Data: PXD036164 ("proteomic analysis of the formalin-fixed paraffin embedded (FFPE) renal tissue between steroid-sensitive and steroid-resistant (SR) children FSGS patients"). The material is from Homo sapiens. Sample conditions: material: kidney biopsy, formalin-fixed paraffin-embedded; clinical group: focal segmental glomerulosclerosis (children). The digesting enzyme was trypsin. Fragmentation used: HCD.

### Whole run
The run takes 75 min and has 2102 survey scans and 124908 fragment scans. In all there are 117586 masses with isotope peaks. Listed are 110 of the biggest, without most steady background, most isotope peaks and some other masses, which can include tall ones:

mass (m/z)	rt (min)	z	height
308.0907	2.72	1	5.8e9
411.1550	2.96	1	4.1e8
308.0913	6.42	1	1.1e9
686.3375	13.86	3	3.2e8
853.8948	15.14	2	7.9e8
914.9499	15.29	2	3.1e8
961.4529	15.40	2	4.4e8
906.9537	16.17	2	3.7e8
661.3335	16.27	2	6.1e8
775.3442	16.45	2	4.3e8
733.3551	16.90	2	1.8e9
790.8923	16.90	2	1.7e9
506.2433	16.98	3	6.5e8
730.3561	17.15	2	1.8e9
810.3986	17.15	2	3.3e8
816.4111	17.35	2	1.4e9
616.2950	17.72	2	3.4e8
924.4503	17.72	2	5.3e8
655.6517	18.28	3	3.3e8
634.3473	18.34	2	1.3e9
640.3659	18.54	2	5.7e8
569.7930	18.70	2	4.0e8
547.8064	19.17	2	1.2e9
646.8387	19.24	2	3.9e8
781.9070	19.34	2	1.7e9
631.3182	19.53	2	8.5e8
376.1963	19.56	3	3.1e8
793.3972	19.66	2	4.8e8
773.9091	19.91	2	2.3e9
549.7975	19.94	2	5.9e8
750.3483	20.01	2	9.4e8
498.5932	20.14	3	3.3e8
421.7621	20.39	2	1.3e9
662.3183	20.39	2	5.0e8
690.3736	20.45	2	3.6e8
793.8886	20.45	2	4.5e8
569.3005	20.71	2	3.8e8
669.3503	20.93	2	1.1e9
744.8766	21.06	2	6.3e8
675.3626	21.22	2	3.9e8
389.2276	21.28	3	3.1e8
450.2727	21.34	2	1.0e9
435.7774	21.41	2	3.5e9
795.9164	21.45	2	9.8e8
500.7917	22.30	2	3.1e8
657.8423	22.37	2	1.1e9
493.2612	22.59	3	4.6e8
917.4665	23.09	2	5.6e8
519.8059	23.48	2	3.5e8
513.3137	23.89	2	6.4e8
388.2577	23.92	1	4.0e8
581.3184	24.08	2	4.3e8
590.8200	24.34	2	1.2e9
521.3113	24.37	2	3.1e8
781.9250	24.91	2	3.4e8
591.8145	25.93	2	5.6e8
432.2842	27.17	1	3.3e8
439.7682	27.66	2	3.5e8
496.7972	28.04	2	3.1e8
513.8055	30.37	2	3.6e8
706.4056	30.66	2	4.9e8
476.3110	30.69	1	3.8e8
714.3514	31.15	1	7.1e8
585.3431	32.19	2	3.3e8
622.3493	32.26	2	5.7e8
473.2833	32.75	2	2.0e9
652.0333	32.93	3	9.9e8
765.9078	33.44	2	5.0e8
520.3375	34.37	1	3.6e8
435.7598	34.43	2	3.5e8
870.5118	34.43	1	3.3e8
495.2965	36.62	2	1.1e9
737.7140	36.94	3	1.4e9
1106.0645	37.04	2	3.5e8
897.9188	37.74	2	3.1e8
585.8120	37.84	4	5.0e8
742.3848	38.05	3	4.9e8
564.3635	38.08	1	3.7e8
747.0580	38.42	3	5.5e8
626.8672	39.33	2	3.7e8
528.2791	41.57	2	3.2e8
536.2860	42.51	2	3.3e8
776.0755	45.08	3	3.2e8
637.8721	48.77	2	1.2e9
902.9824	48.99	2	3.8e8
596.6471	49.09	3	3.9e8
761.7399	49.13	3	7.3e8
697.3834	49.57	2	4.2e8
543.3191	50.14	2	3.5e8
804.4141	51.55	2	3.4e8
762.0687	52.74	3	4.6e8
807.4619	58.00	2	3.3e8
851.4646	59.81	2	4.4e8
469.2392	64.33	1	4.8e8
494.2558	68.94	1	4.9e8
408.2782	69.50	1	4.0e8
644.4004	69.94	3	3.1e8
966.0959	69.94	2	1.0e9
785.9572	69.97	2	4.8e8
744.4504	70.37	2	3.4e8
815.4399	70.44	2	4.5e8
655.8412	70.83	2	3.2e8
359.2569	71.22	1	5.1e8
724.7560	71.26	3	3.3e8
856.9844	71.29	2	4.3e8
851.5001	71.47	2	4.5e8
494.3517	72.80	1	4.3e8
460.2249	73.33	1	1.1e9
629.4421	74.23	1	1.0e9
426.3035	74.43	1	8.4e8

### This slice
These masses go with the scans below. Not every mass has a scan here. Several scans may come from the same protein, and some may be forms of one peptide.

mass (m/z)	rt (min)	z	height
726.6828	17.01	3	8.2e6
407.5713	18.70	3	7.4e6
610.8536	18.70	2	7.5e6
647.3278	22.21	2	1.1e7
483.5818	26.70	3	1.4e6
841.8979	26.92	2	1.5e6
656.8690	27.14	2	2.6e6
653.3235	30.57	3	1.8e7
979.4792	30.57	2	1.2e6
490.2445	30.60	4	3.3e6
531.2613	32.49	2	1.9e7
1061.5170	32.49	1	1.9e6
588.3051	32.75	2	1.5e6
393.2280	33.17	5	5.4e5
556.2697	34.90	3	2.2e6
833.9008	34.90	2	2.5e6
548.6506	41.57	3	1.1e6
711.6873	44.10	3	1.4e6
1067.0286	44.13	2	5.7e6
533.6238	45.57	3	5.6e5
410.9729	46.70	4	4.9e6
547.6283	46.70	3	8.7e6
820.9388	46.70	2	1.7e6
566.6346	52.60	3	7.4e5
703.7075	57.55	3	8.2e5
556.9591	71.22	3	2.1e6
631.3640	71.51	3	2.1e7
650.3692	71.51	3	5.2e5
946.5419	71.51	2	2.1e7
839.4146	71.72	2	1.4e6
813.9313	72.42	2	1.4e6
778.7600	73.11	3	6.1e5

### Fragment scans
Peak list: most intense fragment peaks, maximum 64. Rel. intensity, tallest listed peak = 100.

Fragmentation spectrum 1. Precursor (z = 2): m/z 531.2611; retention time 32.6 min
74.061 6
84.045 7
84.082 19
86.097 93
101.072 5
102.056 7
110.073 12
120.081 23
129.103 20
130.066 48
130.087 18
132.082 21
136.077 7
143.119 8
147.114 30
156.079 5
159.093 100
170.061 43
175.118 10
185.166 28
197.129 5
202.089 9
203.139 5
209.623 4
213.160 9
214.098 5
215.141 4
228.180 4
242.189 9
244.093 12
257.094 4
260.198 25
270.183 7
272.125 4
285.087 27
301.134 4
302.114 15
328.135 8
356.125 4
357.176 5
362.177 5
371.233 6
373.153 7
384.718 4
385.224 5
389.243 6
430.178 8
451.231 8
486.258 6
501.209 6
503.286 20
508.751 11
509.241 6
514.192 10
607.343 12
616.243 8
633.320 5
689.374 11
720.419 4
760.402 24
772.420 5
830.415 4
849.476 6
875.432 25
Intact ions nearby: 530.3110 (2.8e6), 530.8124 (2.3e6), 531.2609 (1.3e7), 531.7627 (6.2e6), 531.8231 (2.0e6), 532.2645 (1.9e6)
Peak annotations: 84.045 is immonium E-H2O | 84.082 is immonium K-NH3 | 86.097 is immonium L/I | 102.056 is immonium E | 129.103 is y1-H2O | 130.087 is y1-NH3 | 147.114 is y1 | 159.093 is immonium W | 242.189 is y2-H2O | 244.093 is int(NE) | 260.198 is y2 | 301.134 is int(WN) | 302.114 is b2 | 357.176 is int(NEL) | 371.233 is y3-H2O | 373.153 is b3 | 389.243 is y3 | 430.178 is int(WNE) | 486.258 is y4-NH3 | 501.209 is int(AWNE) | 503.286 is y4 | 760.402 is y6 | 875.432 is y7
Best hit: WDAWNELK (near certain)
From: Acyl-CoA-binding protein (DBI, P07108)

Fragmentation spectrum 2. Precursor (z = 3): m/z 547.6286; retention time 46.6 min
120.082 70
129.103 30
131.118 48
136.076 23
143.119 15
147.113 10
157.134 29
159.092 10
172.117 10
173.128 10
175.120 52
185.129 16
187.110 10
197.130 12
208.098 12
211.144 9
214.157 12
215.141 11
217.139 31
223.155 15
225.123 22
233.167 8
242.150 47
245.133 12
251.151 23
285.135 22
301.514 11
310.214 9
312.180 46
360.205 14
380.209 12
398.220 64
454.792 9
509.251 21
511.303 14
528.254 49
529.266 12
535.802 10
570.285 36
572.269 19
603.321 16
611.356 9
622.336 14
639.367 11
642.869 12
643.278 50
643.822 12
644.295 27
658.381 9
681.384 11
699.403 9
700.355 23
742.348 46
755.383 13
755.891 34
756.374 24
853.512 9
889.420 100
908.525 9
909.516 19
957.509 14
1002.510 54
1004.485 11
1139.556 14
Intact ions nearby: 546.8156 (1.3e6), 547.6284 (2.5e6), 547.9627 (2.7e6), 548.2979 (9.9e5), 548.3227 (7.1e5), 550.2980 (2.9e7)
Peak annotations: 120.082 is immonium F | 175.120 is y1 | 214.157 is a2 | 223.155 is int(HL-CO) | 225.123 is b2-NH3 | 242.150 is b2 | 251.151 is int(HL) | 285.135 is int(FH) | 312.180 is y2 | 398.220 is int(LFH) | 511.303 is int(LFHL) | 528.254 is y4 | 570.285 is y9²⁺ | 622.336 is b5-NH3 | 639.367 is b5 | 643.278 is y5 | 643.822 is y10²⁺ | 700.355 is y11²⁺ | 742.348 is y6 | 755.383 is y12-H2O²⁺ | 889.420 is y7 | 1002.510 is y8 | 1139.556 is y9
Best hit: LQLFHLFVDSEHR (near certain)
From: N-acetyltransferase 8 (NAT8, Q9UHE5)

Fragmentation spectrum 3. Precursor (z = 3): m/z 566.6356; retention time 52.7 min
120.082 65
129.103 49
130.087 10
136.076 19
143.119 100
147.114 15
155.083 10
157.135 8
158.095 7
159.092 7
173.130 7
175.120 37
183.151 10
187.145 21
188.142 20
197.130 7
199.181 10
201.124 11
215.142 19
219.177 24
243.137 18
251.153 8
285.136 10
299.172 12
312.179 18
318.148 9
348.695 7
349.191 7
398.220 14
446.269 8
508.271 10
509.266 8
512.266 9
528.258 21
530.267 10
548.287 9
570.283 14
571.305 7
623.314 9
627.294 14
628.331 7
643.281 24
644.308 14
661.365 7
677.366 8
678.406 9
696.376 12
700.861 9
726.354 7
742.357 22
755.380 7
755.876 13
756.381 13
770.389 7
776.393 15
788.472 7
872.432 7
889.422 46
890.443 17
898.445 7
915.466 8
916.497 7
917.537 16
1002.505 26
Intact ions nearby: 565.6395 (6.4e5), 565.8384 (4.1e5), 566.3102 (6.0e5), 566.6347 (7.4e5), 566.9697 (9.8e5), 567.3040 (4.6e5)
Relative to scan 2, this peptide measures about 57.02 Da heavier. Recurring here: that scan's y1, y2, y4, y5, y6, y7, y8 and y9²⁺. Shifted by that mass: scan 2's b2 to 299.172, b5 to 696.376.
Peak annotations: 120.082 is immonium F | 143.119 is a1 | 158.095 is y1-NH3 | 175.120 is y1 | 251.153 is int(HL) | 285.136 is int(FH) | 299.172 is b2 | 312.179 is y2 | 348.695 is b5²⁺ | 398.220 is int(LFH) | 528.258 is y4 | 570.283 is y9²⁺ | 643.281 is y5 | 696.376 is b5 | 742.357 is y6 | 755.380 is y12-H2O²⁺ | 755.876 is y12-NH3²⁺ | 756.381 is y12-NH3²⁺ isotope | 889.422 is y7 | 1002.505 is y8
Best hit: [Carbamidomethyl]-LQLFHLFVDSEHR (likely)
From: N-acetyltransferase 8 (NAT8, Q9UHE5), if the peptide is right

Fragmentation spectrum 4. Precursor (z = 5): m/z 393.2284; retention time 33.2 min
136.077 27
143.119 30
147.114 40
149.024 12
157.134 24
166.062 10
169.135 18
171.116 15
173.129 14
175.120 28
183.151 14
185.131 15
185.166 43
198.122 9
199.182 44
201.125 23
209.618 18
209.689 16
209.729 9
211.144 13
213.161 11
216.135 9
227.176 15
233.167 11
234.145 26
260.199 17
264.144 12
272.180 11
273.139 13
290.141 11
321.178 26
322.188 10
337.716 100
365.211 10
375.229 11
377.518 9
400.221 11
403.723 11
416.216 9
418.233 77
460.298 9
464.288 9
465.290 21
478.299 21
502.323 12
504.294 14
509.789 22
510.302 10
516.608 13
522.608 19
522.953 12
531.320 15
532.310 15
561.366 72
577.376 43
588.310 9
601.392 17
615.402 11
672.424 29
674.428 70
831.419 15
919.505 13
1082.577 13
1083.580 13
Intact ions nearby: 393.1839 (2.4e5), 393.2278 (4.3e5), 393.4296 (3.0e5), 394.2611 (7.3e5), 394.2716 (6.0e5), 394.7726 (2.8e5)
Peak annotations: 136.077 is immonium Y | 147.114 is y1 | 185.166 is a2 | 209.618 is y4²⁺ | 213.161 is b2 | 216.135 is y2-H2O | 234.145 is y2 | 321.178 is y3 | 322.188 is int(ALH) | 400.221 is y4-H2O | 416.216 is y7²⁺ | 418.233 is y4 | 509.789 is b9²⁺ | 522.608 is y13³⁺ | 531.320 is y5 | 831.419 is y7
Best hit: LVALHTVHFIYHLPSSK (near certain)
From: N-acetyltransferase 8 (NAT8, Q9UHE5)

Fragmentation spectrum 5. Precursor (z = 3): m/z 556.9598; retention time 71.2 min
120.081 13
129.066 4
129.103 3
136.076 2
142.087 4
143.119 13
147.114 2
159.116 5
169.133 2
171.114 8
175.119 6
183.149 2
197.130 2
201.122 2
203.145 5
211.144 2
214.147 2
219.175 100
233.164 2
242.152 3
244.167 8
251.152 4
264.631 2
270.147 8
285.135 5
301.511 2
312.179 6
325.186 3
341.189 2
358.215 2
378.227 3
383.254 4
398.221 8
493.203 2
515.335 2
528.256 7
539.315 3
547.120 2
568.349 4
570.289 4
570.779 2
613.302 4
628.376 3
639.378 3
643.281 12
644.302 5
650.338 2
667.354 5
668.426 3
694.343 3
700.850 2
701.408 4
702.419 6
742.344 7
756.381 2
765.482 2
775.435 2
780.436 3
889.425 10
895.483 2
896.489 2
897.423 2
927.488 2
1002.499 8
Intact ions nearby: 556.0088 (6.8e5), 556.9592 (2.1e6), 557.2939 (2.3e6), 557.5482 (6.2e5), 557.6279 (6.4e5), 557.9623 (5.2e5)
Against scan 2, this peptide measures about 27.99 Da heavier. Recurring here: that scan's y1, y2, y4, y5, y6, y7, y8 and y9²⁺. Moved by the same mass: that scan's b2 to 270.147, b5 to 667.354.
Peak annotations: 120.081 is immonium F | 142.087 is b1 | 175.119 is y1 | 242.152 is a2 | 264.631 is y4²⁺ | 270.147 is b2 | 312.179 is y2 | 398.221 is int(LFH) | 528.256 is y4 | 570.289 is y9²⁺ | 643.281 is y5 | 650.338 is b5-NH3 | 667.354 is b5 | 742.344 is y6 | 780.436 is b6 | 889.425 is y7 | 1002.499 is y8
Best hit: [Formyl]-LQLFHLFVDSEHR (very likely)
From: N-acetyltransferase 8 (NAT8, Q9UHE5)

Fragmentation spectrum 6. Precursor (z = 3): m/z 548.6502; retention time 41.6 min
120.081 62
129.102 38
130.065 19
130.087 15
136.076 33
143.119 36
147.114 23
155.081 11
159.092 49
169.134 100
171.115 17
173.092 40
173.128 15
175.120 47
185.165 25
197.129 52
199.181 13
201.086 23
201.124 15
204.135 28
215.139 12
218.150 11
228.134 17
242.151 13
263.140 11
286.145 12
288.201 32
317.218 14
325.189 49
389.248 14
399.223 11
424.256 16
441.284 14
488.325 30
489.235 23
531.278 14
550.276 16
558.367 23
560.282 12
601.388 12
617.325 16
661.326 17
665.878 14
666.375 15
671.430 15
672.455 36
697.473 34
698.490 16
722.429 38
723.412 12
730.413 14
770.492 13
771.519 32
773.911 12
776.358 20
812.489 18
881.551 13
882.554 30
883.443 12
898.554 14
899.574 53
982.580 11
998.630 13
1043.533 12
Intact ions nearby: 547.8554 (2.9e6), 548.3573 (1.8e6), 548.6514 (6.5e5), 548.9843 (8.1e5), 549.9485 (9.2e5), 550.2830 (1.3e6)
Peak annotations: 173.092 is a2 | 175.120 is y1 | 201.086 is b2 | 288.201 is y2 | 389.248 is y3 | 488.325 is y4 | 665.878 is y11²⁺ | 666.375 is y11²⁺ isotope | 722.429 is y12²⁺ | 883.443 is b8-NH3 | 1043.533 is b9
Best hit: AELTKVEEE[Methyl]IVTLR (toss-up); AELTK[Methyl]VEEEIVTLR (long shot); AELTKVE[Methyl]EEIVTLR (long shot); AELTKVEE[Methyl]EIVTLR (long shot)
These differ only in where the modification sits.
From: Tumor protein D54 (TPD52L2, O43399)

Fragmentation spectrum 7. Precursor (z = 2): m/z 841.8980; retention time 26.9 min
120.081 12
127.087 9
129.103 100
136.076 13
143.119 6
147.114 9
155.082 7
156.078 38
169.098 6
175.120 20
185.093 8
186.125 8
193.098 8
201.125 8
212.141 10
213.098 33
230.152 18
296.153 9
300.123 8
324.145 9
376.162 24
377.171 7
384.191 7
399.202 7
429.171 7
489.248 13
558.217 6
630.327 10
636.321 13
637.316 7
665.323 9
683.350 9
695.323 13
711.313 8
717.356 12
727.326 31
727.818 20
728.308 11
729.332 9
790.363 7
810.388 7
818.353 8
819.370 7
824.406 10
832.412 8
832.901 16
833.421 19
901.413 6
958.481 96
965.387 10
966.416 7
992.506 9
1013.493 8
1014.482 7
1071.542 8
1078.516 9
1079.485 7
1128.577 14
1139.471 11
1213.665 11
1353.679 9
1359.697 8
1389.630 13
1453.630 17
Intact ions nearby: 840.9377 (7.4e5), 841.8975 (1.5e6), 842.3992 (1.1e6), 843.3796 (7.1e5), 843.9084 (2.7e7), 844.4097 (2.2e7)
Peak annotations: 120.081 is immonium F | 136.076 is immonium Y | 156.078 is y1 | 212.141 is b2-H2O | 213.098 is y2 | 230.152 is b2 | 300.123 is int(PSD) | 376.162 is y3 | 489.248 is y4 | 636.321 is y5 | 695.323 is y12-CH4SO²⁺ | 727.326 is y12²⁺ | 832.901 is precursor-H2O²⁺ | 1453.630 is y12
Best hit: TKPSDEEM[Oxidation]LFIYGH (likely); TKP[Oxidation]SDEEMLFIYGH (long shot)
These differ only in where the modification sits.
From: Acyl-CoA-binding protein (DBI, P07108)

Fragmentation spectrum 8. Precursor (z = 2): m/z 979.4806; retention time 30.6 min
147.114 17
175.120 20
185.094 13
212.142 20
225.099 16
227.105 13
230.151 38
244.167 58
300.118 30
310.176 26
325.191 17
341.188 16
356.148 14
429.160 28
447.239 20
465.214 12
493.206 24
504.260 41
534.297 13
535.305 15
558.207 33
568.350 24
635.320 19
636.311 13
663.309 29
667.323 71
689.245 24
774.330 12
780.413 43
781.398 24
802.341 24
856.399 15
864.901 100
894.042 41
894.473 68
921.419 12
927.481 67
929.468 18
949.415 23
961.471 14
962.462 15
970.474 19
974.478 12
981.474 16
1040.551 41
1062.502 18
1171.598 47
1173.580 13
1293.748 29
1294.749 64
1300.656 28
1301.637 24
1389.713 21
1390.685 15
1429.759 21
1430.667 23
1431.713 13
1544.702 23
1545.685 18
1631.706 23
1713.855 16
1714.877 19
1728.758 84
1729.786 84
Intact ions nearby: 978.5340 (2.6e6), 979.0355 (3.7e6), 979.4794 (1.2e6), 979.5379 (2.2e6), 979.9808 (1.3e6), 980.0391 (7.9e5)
Peak annotations: 147.114 is y1 | 212.142 is b2-H2O | 230.151 is b2 | 300.118 is int(PSD) | 310.176 is y2 | 447.239 is y3 | 504.260 is y4 | 558.207 is int(PSDEE) | 667.323 is y5 | 689.245 is int(PSDEEM) | 780.413 is y6 | 856.399 is y14-NH3²⁺ | 864.901 is y14²⁺ | 927.481 is y7 | 970.474 is precursor-H2O²⁺ | 1040.551 is y8 | 1171.598 is y9 | 1300.656 is y10 | 1544.702 is y12
Best hit: TKPSDEEMLFIYGHYK (near certain)
From: Acyl-CoA-binding protein (DBI, P07108)

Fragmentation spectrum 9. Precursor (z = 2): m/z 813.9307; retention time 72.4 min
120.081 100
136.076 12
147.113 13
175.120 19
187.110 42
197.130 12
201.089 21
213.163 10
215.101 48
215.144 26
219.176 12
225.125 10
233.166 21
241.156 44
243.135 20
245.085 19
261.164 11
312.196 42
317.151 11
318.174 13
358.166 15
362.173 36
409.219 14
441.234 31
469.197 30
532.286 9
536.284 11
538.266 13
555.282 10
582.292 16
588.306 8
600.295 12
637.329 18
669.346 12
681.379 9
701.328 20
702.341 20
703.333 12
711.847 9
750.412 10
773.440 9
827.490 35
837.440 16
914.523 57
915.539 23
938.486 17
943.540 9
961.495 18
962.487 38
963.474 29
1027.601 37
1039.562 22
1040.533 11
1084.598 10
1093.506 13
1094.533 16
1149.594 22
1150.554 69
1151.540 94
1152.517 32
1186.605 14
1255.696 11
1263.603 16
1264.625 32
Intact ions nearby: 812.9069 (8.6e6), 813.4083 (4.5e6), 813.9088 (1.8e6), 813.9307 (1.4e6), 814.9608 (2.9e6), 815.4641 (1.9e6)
Peak annotations: 120.081 is immonium F | 147.113 is y1 | 213.163 is a2 | 241.156 is b2 | 312.196 is b3 | 441.234 is b4 | 536.284 is y4 | 588.306 is b5 | 637.329 is y5 | 750.412 is y6 | 837.440 is y7 | 938.486 is y8 | 1039.562 is y9 | 1186.605 is y10
Best hit: [Formyl]-LVAEFTTSLTNFQK (very likely)
From: Syntaxin-7 (STX7, O15400)

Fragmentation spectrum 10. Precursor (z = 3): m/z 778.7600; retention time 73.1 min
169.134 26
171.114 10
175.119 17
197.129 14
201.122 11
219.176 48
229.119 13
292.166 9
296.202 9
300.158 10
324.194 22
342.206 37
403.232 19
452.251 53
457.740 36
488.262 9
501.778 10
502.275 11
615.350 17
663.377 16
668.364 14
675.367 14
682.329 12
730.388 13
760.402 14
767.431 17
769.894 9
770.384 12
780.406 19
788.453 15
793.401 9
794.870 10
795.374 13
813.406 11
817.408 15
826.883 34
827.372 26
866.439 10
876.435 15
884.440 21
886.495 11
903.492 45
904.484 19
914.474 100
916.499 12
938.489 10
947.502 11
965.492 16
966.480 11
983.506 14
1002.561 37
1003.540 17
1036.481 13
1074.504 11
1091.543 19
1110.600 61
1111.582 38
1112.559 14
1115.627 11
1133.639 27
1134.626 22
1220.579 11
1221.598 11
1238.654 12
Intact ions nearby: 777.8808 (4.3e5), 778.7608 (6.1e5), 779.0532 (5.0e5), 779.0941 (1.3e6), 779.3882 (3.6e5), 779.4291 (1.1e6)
Peak annotations: 175.119 is y1 | 457.740 is y8²⁺ | 502.275 is y4 | 615.350 is y5 | 682.329 is b6-H2O | 730.388 is y6 | 813.406 is b7 | 817.408 is y7 | 866.439 is b8-H2O | 884.440 is b8 | 914.474 is y8 | 965.492 is b9-H2O | 983.506 is b9 | 1002.561 is y19-NH3²⁺ | 1110.600 is y10 | 1238.654 is y12
Best hit: TDPWSLLAVLGAPVPSDLQAQR (near certain)
From: Superkiller complex protein 2 (SKIC2, Q15477)

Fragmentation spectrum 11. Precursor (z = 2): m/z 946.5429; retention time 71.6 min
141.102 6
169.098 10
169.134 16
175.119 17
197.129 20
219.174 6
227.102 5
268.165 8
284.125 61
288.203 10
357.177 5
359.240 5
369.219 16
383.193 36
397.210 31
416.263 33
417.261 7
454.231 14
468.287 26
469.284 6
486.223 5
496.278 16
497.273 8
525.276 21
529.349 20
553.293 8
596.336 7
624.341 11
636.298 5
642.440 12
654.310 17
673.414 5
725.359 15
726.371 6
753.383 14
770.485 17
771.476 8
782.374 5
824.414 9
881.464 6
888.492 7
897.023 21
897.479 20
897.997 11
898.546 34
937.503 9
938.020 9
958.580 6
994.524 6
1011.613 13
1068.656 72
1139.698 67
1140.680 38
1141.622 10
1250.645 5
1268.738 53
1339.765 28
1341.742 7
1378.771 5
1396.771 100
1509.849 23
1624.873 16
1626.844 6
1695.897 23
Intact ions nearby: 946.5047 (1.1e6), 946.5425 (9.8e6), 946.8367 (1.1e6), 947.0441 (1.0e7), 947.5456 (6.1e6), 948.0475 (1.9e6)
Peak annotations: 141.102 is int(PA-CO) | 169.098 is int(PA) | 169.134 is a2 | 175.119 is y1 | 197.129 is b2 | 268.165 is b3 | 284.125 is int(PAD) | 288.203 is y2 | 357.177 is int(ADLG) | 359.240 is y3 | 383.193 is b4 | 397.210 is int(PADL) | 416.263 is y4 | 454.231 is int(PADLG) | 496.278 is b5 | 529.349 is y5 | 553.293 is b6 | 624.341 is b7 | 642.440 is y6 | 753.383 is b8 | 770.485 is y7 | 824.414 is b9 | 888.492 is y18-NH3²⁺ | 898.546 is y8 | 938.020 is precursor-NH3²⁺ | 994.524 is b11 | 1011.613 is y9 | 1068.656 is y10 | 1139.698 is y11 | 1250.645 is b13 | 1268.738 is y12 | 1339.765 is y13 | 1378.771 is y14-H2O | 1396.771 is y14 | 1509.849 is y15 | 1624.873 is y16
Best hit: VPADLGAEAGLQQLLGALR (near certain)
From: Sepiapterin reductase (SPR, P35270)

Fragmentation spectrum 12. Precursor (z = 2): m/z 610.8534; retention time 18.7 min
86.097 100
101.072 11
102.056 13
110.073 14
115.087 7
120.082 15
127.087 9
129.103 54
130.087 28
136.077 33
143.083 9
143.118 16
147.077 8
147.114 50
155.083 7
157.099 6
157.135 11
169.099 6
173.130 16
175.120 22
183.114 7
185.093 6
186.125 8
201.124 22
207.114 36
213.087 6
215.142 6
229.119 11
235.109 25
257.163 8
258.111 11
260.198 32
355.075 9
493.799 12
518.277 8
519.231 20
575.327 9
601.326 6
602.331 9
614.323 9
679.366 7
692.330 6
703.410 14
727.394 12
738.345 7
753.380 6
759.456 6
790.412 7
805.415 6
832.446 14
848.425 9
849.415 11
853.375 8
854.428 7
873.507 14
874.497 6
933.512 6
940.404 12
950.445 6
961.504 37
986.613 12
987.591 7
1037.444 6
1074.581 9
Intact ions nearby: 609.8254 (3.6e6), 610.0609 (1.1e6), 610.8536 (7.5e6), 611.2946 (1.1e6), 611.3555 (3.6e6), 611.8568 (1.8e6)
Peak annotations: 86.097 is immonium L/I | 102.056 is immonium E | 129.103 is y1-H2O | 130.087 is y1-NH3 | 136.077 is immonium Y | 147.114 is y1 | 201.124 is int(VE-CO) | 207.114 is a2 | 229.119 is int(VE) | 235.109 is b2 | 257.163 is int(NK[Methyl]) | 260.198 is y2 | 493.799 is y8²⁺ | 518.277 is y4 | 575.327 is y9²⁺ | 602.331 is precursor-NH3²⁺ | 703.410 is b6 | 759.456 is y6 | 832.446 is b7 | 873.507 is y7 | 961.504 is b8 | 1074.581 is b9
Best hit: AYINK[Methyl]VEELK (very likely)
From: Acyl-CoA-binding protein (DBI, P07108)

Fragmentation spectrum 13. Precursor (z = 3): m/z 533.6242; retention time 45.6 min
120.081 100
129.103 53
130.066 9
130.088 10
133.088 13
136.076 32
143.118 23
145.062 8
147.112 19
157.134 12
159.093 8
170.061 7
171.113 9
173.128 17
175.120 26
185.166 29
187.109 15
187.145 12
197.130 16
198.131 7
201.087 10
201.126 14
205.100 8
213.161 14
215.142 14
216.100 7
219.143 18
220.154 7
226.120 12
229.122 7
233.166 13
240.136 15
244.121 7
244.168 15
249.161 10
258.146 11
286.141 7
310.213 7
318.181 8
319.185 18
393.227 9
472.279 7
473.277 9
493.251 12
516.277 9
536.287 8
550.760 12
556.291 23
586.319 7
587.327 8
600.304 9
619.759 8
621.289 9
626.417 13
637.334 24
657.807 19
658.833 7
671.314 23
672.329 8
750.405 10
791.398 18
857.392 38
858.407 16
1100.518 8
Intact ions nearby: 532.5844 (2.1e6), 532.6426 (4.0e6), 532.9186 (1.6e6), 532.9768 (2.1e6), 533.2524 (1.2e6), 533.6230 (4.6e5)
Against scan 9, the neutral mass is about 28.00 Da lighter. Shared peaks include scan 9's y1, y4, y5 and y6. Shifted by that mass: that scan's b2 to 213.161.
Peak annotations: 120.081 is immonium F | 129.103 is y1-H2O | 130.088 is y1-NH3 | 147.112 is y1 | 185.166 is a2 | 213.161 is b2 | 258.146 is y2-NH3 | 536.287 is y4 | 637.334 is y5 | 750.405 is y6
Best hit: LVAEFTTSLTNFQK (very likely)
From: Syntaxin-7 (STX7, O15400)

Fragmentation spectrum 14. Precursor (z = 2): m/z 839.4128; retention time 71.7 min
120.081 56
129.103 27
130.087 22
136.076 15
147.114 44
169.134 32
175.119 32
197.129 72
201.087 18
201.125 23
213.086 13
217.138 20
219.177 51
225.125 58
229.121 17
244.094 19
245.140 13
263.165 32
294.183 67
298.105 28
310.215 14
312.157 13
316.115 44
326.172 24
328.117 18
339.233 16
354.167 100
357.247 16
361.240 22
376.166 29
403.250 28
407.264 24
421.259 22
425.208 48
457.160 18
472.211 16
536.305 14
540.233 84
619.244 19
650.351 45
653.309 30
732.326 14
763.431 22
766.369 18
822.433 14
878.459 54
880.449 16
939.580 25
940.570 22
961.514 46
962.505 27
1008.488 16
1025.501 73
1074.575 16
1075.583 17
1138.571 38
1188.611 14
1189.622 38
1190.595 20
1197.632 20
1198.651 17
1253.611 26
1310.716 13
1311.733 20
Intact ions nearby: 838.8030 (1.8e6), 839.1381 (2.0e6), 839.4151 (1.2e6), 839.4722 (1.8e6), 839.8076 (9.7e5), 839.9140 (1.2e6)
Peak annotations: 120.081 is immonium F | 129.103 is y1-H2O | 130.087 is y1-NH3 | 147.114 is y1 | 197.129 is a2 | 201.087 is int(EA) | 201.125 is int(DI-CO) | 225.125 is b2 | 229.121 is int(DI) | 244.094 is int(NE) | 294.183 is y2 | 298.105 is int(EAD-H2O) | 316.115 is int(EAD) | 326.172 is a3 | 354.167 is b3 | 407.264 is y3 | 425.208 is b4 | 536.305 is y4 | 540.233 is b5 | 650.351 is y5 | 653.309 is b6 | 763.431 is y6 | 878.459 is y7 | 1008.488 is y8-NH3 | 1025.501 is y8 | 1138.571 is y9 | 1253.611 is y10
Best hit: [Gln->pyro-Glu]-QLEADIM[Oxidation]DINEIFK (near certain)
From: Syntaxin-7 (STX7, O15400)

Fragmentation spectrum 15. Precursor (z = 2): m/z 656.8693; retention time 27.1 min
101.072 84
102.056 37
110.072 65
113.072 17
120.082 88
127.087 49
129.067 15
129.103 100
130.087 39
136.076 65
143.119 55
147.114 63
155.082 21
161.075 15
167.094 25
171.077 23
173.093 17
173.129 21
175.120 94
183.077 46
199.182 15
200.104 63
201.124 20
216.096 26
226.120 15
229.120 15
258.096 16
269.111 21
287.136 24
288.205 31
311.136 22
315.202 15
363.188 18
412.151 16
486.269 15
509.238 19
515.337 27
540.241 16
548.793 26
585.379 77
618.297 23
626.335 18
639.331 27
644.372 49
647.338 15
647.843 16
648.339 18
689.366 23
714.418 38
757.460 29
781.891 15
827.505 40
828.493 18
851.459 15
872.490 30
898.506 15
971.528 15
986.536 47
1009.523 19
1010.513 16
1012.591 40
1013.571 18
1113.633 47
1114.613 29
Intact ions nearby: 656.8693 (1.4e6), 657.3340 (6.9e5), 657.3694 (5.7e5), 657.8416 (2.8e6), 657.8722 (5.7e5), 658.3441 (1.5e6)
Peak annotations: 101.072 is immonium Q | 102.056 is immonium E | 175.120 is y1 | 183.077 is b2-NH3 | 200.104 is b2 | 287.136 is int(QTG) | 585.379 is y5 | 714.418 is y6 | 827.505 is y7 | 1012.591 is y9 | 1113.633 is y10
Best hit: AQTGQLEPLLSR (near certain)
From: Proline dehydrogenase 1, mitochondrial (PRODH, O43272)

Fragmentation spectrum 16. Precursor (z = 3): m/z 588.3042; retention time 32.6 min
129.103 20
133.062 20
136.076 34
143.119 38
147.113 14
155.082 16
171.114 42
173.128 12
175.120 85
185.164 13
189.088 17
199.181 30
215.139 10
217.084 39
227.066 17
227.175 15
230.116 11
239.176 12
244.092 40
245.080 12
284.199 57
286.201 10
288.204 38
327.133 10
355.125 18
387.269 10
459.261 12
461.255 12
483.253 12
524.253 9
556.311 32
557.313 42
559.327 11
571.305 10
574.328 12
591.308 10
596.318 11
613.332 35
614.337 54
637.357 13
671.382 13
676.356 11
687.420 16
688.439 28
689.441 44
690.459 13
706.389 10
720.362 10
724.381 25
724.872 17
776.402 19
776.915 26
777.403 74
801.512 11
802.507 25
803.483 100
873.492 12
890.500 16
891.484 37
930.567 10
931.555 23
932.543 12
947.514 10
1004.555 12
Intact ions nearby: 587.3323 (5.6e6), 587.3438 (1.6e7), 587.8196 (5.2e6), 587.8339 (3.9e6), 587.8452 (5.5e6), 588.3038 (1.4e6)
Peak annotations: no ion series assigned
Best hit: none found

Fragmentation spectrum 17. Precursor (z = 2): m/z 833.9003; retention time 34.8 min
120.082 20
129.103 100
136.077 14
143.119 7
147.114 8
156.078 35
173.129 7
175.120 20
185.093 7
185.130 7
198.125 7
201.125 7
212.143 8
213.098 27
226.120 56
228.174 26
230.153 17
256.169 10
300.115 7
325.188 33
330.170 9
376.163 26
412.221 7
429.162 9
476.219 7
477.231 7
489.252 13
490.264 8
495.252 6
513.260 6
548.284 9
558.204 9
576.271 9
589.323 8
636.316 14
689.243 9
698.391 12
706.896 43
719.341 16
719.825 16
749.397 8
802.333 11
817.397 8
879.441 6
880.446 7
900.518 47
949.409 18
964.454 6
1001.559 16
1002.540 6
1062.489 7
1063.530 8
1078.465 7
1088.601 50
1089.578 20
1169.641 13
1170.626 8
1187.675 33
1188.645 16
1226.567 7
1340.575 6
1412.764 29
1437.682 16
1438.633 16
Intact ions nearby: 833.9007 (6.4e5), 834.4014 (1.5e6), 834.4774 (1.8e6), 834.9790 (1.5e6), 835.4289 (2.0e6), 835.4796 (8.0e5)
Compared with scan 8, the neutral mass is about 291.16 Da lighter. The peaks in common include scan 8's b2. Moved by the same mass: scan 8's y3 to 156.078 (y1 here), y4 to 213.098 (y2 here), y5 to 376.163 (y3 here), y6 to 489.252 (y4 here), y7 to 636.316 (y5 here).
Peak annotations: 120.082 is immonium F | 136.077 is immonium Y | 156.078 is y1 | 212.143 is b2-H2O | 213.098 is y2 | 230.153 is b2 | 376.163 is y3 | 429.162 is int(PSDE) | 489.252 is y4 | 558.204 is int(PSDEE) | 636.316 is y5 | 719.341 is b12-NH3²⁺ | 749.397 is y6 | 880.446 is y7 | 1340.575 is y11 | 1437.682 is b12-NH3
Best hit: TKPSDEEMLFIYGH (near certain)
From: Acyl-CoA-binding protein (DBI, P07108)

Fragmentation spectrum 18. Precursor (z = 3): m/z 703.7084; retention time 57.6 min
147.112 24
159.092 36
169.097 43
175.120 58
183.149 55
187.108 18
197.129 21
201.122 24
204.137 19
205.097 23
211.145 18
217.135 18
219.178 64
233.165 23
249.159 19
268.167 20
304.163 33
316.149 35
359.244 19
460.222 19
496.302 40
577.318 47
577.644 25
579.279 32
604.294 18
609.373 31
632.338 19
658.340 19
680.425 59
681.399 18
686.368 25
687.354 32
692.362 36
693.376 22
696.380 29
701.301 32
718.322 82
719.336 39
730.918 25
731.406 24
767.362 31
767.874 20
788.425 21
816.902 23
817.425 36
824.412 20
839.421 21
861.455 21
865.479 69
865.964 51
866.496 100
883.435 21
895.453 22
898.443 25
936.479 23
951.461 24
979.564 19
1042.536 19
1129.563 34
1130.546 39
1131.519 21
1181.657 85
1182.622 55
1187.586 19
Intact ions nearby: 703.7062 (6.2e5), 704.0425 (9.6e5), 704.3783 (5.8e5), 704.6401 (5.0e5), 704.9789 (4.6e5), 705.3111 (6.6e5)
Peak annotations: 159.092 is immonium W | 169.097 is b2 | 175.120 is y1 | 304.163 is a3 | 359.244 is y3 | 460.222 is b4 | 496.302 is y4 | 609.373 is y5 | 680.425 is y6 | 696.380 is y12²⁺ | 701.301 is b7-NH3 | 718.322 is b7 | 788.425 is y14-NH3²⁺ | 866.496 is y7 | 979.564 is y8 | 1181.657 is y10
Best hit: PAYQGSNPISDIWAIHALR (near certain)
From: Hydroxyacid-oxoacid transhydrogenase, mitochondrial (ADHFE1, Q8IWW8)

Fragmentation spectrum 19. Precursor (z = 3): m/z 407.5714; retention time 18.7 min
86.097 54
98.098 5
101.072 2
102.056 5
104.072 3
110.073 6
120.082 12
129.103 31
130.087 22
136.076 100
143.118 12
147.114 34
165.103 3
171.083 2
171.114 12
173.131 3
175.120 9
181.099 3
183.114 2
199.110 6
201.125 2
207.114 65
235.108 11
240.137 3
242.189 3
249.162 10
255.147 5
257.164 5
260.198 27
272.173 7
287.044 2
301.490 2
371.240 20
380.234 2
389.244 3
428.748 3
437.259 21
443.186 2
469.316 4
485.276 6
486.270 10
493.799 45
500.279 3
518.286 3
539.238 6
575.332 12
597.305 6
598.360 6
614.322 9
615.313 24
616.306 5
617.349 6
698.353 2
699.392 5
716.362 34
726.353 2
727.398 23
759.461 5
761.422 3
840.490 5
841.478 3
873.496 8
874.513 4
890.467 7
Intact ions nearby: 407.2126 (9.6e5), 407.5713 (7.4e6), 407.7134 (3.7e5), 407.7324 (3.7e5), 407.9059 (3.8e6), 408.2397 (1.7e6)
Same neutral mass as scan 12, at another charge and at about the same time. Shared peaks include that scan's b2, y1, y2, y4, y6, y7, y8²⁺ and y9²⁺.
Peak annotations: 86.097 is immonium L/I | 102.056 is immonium E | 129.103 is y1-H2O | 130.087 is y1-NH3 | 136.076 is immonium Y | 147.114 is y1 | 207.114 is a2 | 235.108 is b2 | 242.189 is y2-H2O | 257.164 is int(NK[Methyl]) | 260.198 is y2 | 380.234 is y6²⁺ | 389.244 is y3 | 428.748 is y7-NH3²⁺ | 437.259 is y7²⁺ | 469.316 is int(INK[Methyl]V) | 485.276 is y8-NH3²⁺ | 493.799 is y8²⁺ | 500.279 is y4-H2O | 518.286 is y4 | 575.332 is y9²⁺ | 617.349 is y5 | 759.461 is y6 | 873.496 is y7
Best hit: AYINK[Methyl]VEELK (very likely)
From: Acyl-CoA-binding protein (DBI, P07108)

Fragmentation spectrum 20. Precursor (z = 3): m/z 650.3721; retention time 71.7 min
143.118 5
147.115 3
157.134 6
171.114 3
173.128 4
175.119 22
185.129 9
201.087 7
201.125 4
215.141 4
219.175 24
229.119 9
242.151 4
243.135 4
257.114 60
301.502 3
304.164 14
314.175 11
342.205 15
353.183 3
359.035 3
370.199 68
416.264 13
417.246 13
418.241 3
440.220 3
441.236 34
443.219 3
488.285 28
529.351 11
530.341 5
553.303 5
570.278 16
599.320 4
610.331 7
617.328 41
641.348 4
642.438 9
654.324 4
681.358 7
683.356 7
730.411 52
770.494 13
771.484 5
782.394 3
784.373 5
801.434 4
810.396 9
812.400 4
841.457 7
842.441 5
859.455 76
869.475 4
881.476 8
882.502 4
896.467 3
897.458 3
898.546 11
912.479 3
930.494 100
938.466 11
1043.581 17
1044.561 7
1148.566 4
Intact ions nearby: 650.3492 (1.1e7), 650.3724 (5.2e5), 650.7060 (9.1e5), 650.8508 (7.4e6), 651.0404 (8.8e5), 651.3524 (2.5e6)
Peak annotations: 175.119 is y1 | 416.264 is y4 | 440.220 is b4 | 529.351 is y5 | 553.303 is b5 | 610.331 is b6 | 642.438 is y6 | 681.358 is b7 | 770.494 is y7 | 810.396 is b8 | 898.546 is y8 | 938.466 is b10
Best hit: [Carbamidomethyl]-VPADLGAEAGLQQLLGALR (toss-up)
From: Sepiapterin reductase (SPR, P35270), if the peptide is right

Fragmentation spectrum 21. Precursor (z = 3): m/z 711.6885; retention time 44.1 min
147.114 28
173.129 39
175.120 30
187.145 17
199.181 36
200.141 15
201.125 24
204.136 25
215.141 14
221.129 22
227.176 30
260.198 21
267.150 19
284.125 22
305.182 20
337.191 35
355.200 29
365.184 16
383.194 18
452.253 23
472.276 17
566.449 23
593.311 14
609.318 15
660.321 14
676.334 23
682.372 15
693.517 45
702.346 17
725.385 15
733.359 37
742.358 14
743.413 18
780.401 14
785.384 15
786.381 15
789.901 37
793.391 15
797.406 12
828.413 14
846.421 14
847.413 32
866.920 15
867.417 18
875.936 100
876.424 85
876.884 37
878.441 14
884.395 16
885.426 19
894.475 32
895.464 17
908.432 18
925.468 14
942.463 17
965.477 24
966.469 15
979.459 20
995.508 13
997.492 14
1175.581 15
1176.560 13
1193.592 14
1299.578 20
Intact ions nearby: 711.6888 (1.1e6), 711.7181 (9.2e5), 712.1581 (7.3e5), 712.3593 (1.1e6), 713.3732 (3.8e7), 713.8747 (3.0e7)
Peak annotations: 147.114 is y1 | 204.136 is y2 | 284.125 is b3 | 305.182 is y3 | 355.200 is a4 | 365.184 is b4-H2O | 383.194 is b4 | 452.253 is y4 | 676.334 is y12²⁺ | 733.359 is y13²⁺ | 789.901 is y14²⁺ | 793.391 is y7-H2O | 847.413 is y15²⁺ | 866.920 is y16-H2O²⁺ | 867.417 is y16-NH3²⁺ | 875.936 is y16²⁺ | 925.468 is y17²⁺ | 965.477 is y9
Best hit: [Gln->pyro-Glu]-QATVGDINTERPGMLDFTGK (near certain)
From: Acyl-CoA-binding protein (DBI, P07108)

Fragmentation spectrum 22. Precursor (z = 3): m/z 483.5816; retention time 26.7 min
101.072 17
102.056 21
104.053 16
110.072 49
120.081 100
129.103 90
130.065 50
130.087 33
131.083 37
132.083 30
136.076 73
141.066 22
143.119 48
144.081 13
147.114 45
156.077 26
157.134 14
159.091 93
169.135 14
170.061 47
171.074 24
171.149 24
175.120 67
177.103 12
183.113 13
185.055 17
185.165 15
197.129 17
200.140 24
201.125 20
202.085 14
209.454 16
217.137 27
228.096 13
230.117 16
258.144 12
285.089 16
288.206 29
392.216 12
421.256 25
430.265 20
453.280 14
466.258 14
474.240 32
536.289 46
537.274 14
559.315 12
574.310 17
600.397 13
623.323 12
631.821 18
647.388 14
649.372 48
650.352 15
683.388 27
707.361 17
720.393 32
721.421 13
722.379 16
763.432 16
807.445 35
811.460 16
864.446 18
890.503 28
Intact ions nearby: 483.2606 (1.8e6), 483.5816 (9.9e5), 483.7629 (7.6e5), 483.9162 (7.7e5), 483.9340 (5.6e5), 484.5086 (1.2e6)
Peak annotations: 102.056 is immonium E | 129.103 is y1-H2O | 130.087 is y1-NH3 | 147.114 is y1 | 159.091 is immonium W | 392.216 is y4 | 574.310 is y10²⁺ | 623.323 is y11-NH3²⁺ | 631.821 is y11²⁺ | 890.503 is y8
Best hit: WDAWNELK[Methyl]GTSK (long shot); WDAWNE[Methyl]LKGTSK (long shot)
These differ only in where the modification sits.
From: Acyl-CoA-binding protein (DBI, P07108), if the peptide is right

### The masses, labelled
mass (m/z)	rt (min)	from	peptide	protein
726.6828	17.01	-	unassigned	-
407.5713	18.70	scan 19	AYINK[Methyl]VEELK	DBI
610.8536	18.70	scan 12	AYINK[Methyl]VEELK	DBI
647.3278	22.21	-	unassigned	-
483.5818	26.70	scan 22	WDAWNELK[Methyl]GTSK (only a guess)	DBI, if the peptide is right
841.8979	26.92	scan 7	TKPSDEEM[Oxidation]LFIYGH (site uncertain)	DBI
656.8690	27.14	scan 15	AQTGQLEPLLSR	PRODH
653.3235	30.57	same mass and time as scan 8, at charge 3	TKPSDEEMLFIYGHYK	DBI
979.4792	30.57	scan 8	TKPSDEEMLFIYGHYK	DBI
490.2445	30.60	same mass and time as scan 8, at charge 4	TKPSDEEMLFIYGHYK	DBI
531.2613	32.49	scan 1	WDAWNELK	DBI
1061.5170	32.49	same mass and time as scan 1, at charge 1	WDAWNELK	DBI
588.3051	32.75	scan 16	unassigned	-
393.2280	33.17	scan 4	LVALHTVHFIYHLPSSK	NAT8
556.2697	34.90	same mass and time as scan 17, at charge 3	TKPSDEEMLFIYGH	DBI
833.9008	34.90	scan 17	TKPSDEEMLFIYGH	DBI
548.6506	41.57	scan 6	AELTKVEEE[Methyl]IVTLR (site uncertain)	TPD52L2
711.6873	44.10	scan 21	[Gln->pyro-Glu]-QATVGDINTERPGMLDFTGK	DBI
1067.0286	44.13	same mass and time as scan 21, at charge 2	[Gln->pyro-Glu]-QATVGDINTERPGMLDFTGK	DBI
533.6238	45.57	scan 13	LVAEFTTSLTNFQK	STX7
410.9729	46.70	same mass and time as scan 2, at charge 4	LQLFHLFVDSEHR	NAT8
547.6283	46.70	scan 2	LQLFHLFVDSEHR	NAT8
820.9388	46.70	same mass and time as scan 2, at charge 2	LQLFHLFVDSEHR	NAT8
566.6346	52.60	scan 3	[Carbamidomethyl]-LQLFHLFVDSEHR (uncertain)	NAT8, if the peptide is right
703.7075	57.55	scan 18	PAYQGSNPISDIWAIHALR	ADHFE1
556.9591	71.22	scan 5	[Formyl]-LQLFHLFVDSEHR	NAT8
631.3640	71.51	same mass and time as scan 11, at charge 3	VPADLGAEAGLQQLLGALR	SPR
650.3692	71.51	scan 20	[Carbamidomethyl]-VPADLGAEAGLQQLLGALR (only a guess)	SPR, if the peptide is right
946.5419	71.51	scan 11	VPADLGAEAGLQQLLGALR	SPR
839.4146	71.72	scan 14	[Gln->pyro-Glu]-QLEADIM[Oxidation]DINEIFK	STX7
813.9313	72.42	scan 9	[Formyl]-LVAEFTTSLTNFQK	STX7
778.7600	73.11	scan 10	TDPWSLLAVLGAPVPSDLQAQR	SKIC2

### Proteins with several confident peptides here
- Scans 1, 7, 8, 12, 17, 19 and 21: 5 peptides of Acyl-CoA-binding protein (DBI, P07108). These scans cover residues 18-53, 56-63 and 73-82 of its 87 residues. Scan 22 may belong here too.
- Scans 2, 4 and 5: 2 peptides of N-acetyltransferase 8 (NAT8, Q9UHE5). These scans cover residues 137-149 and 207-223 of its 227 residues. Scan 3 may belong here too.
- Scans 9, 13 and 14: 2 peptides of Syntaxin-7 (STX7, O15400). These scans cover residues 93-106 and 177-190 of its 261 residues.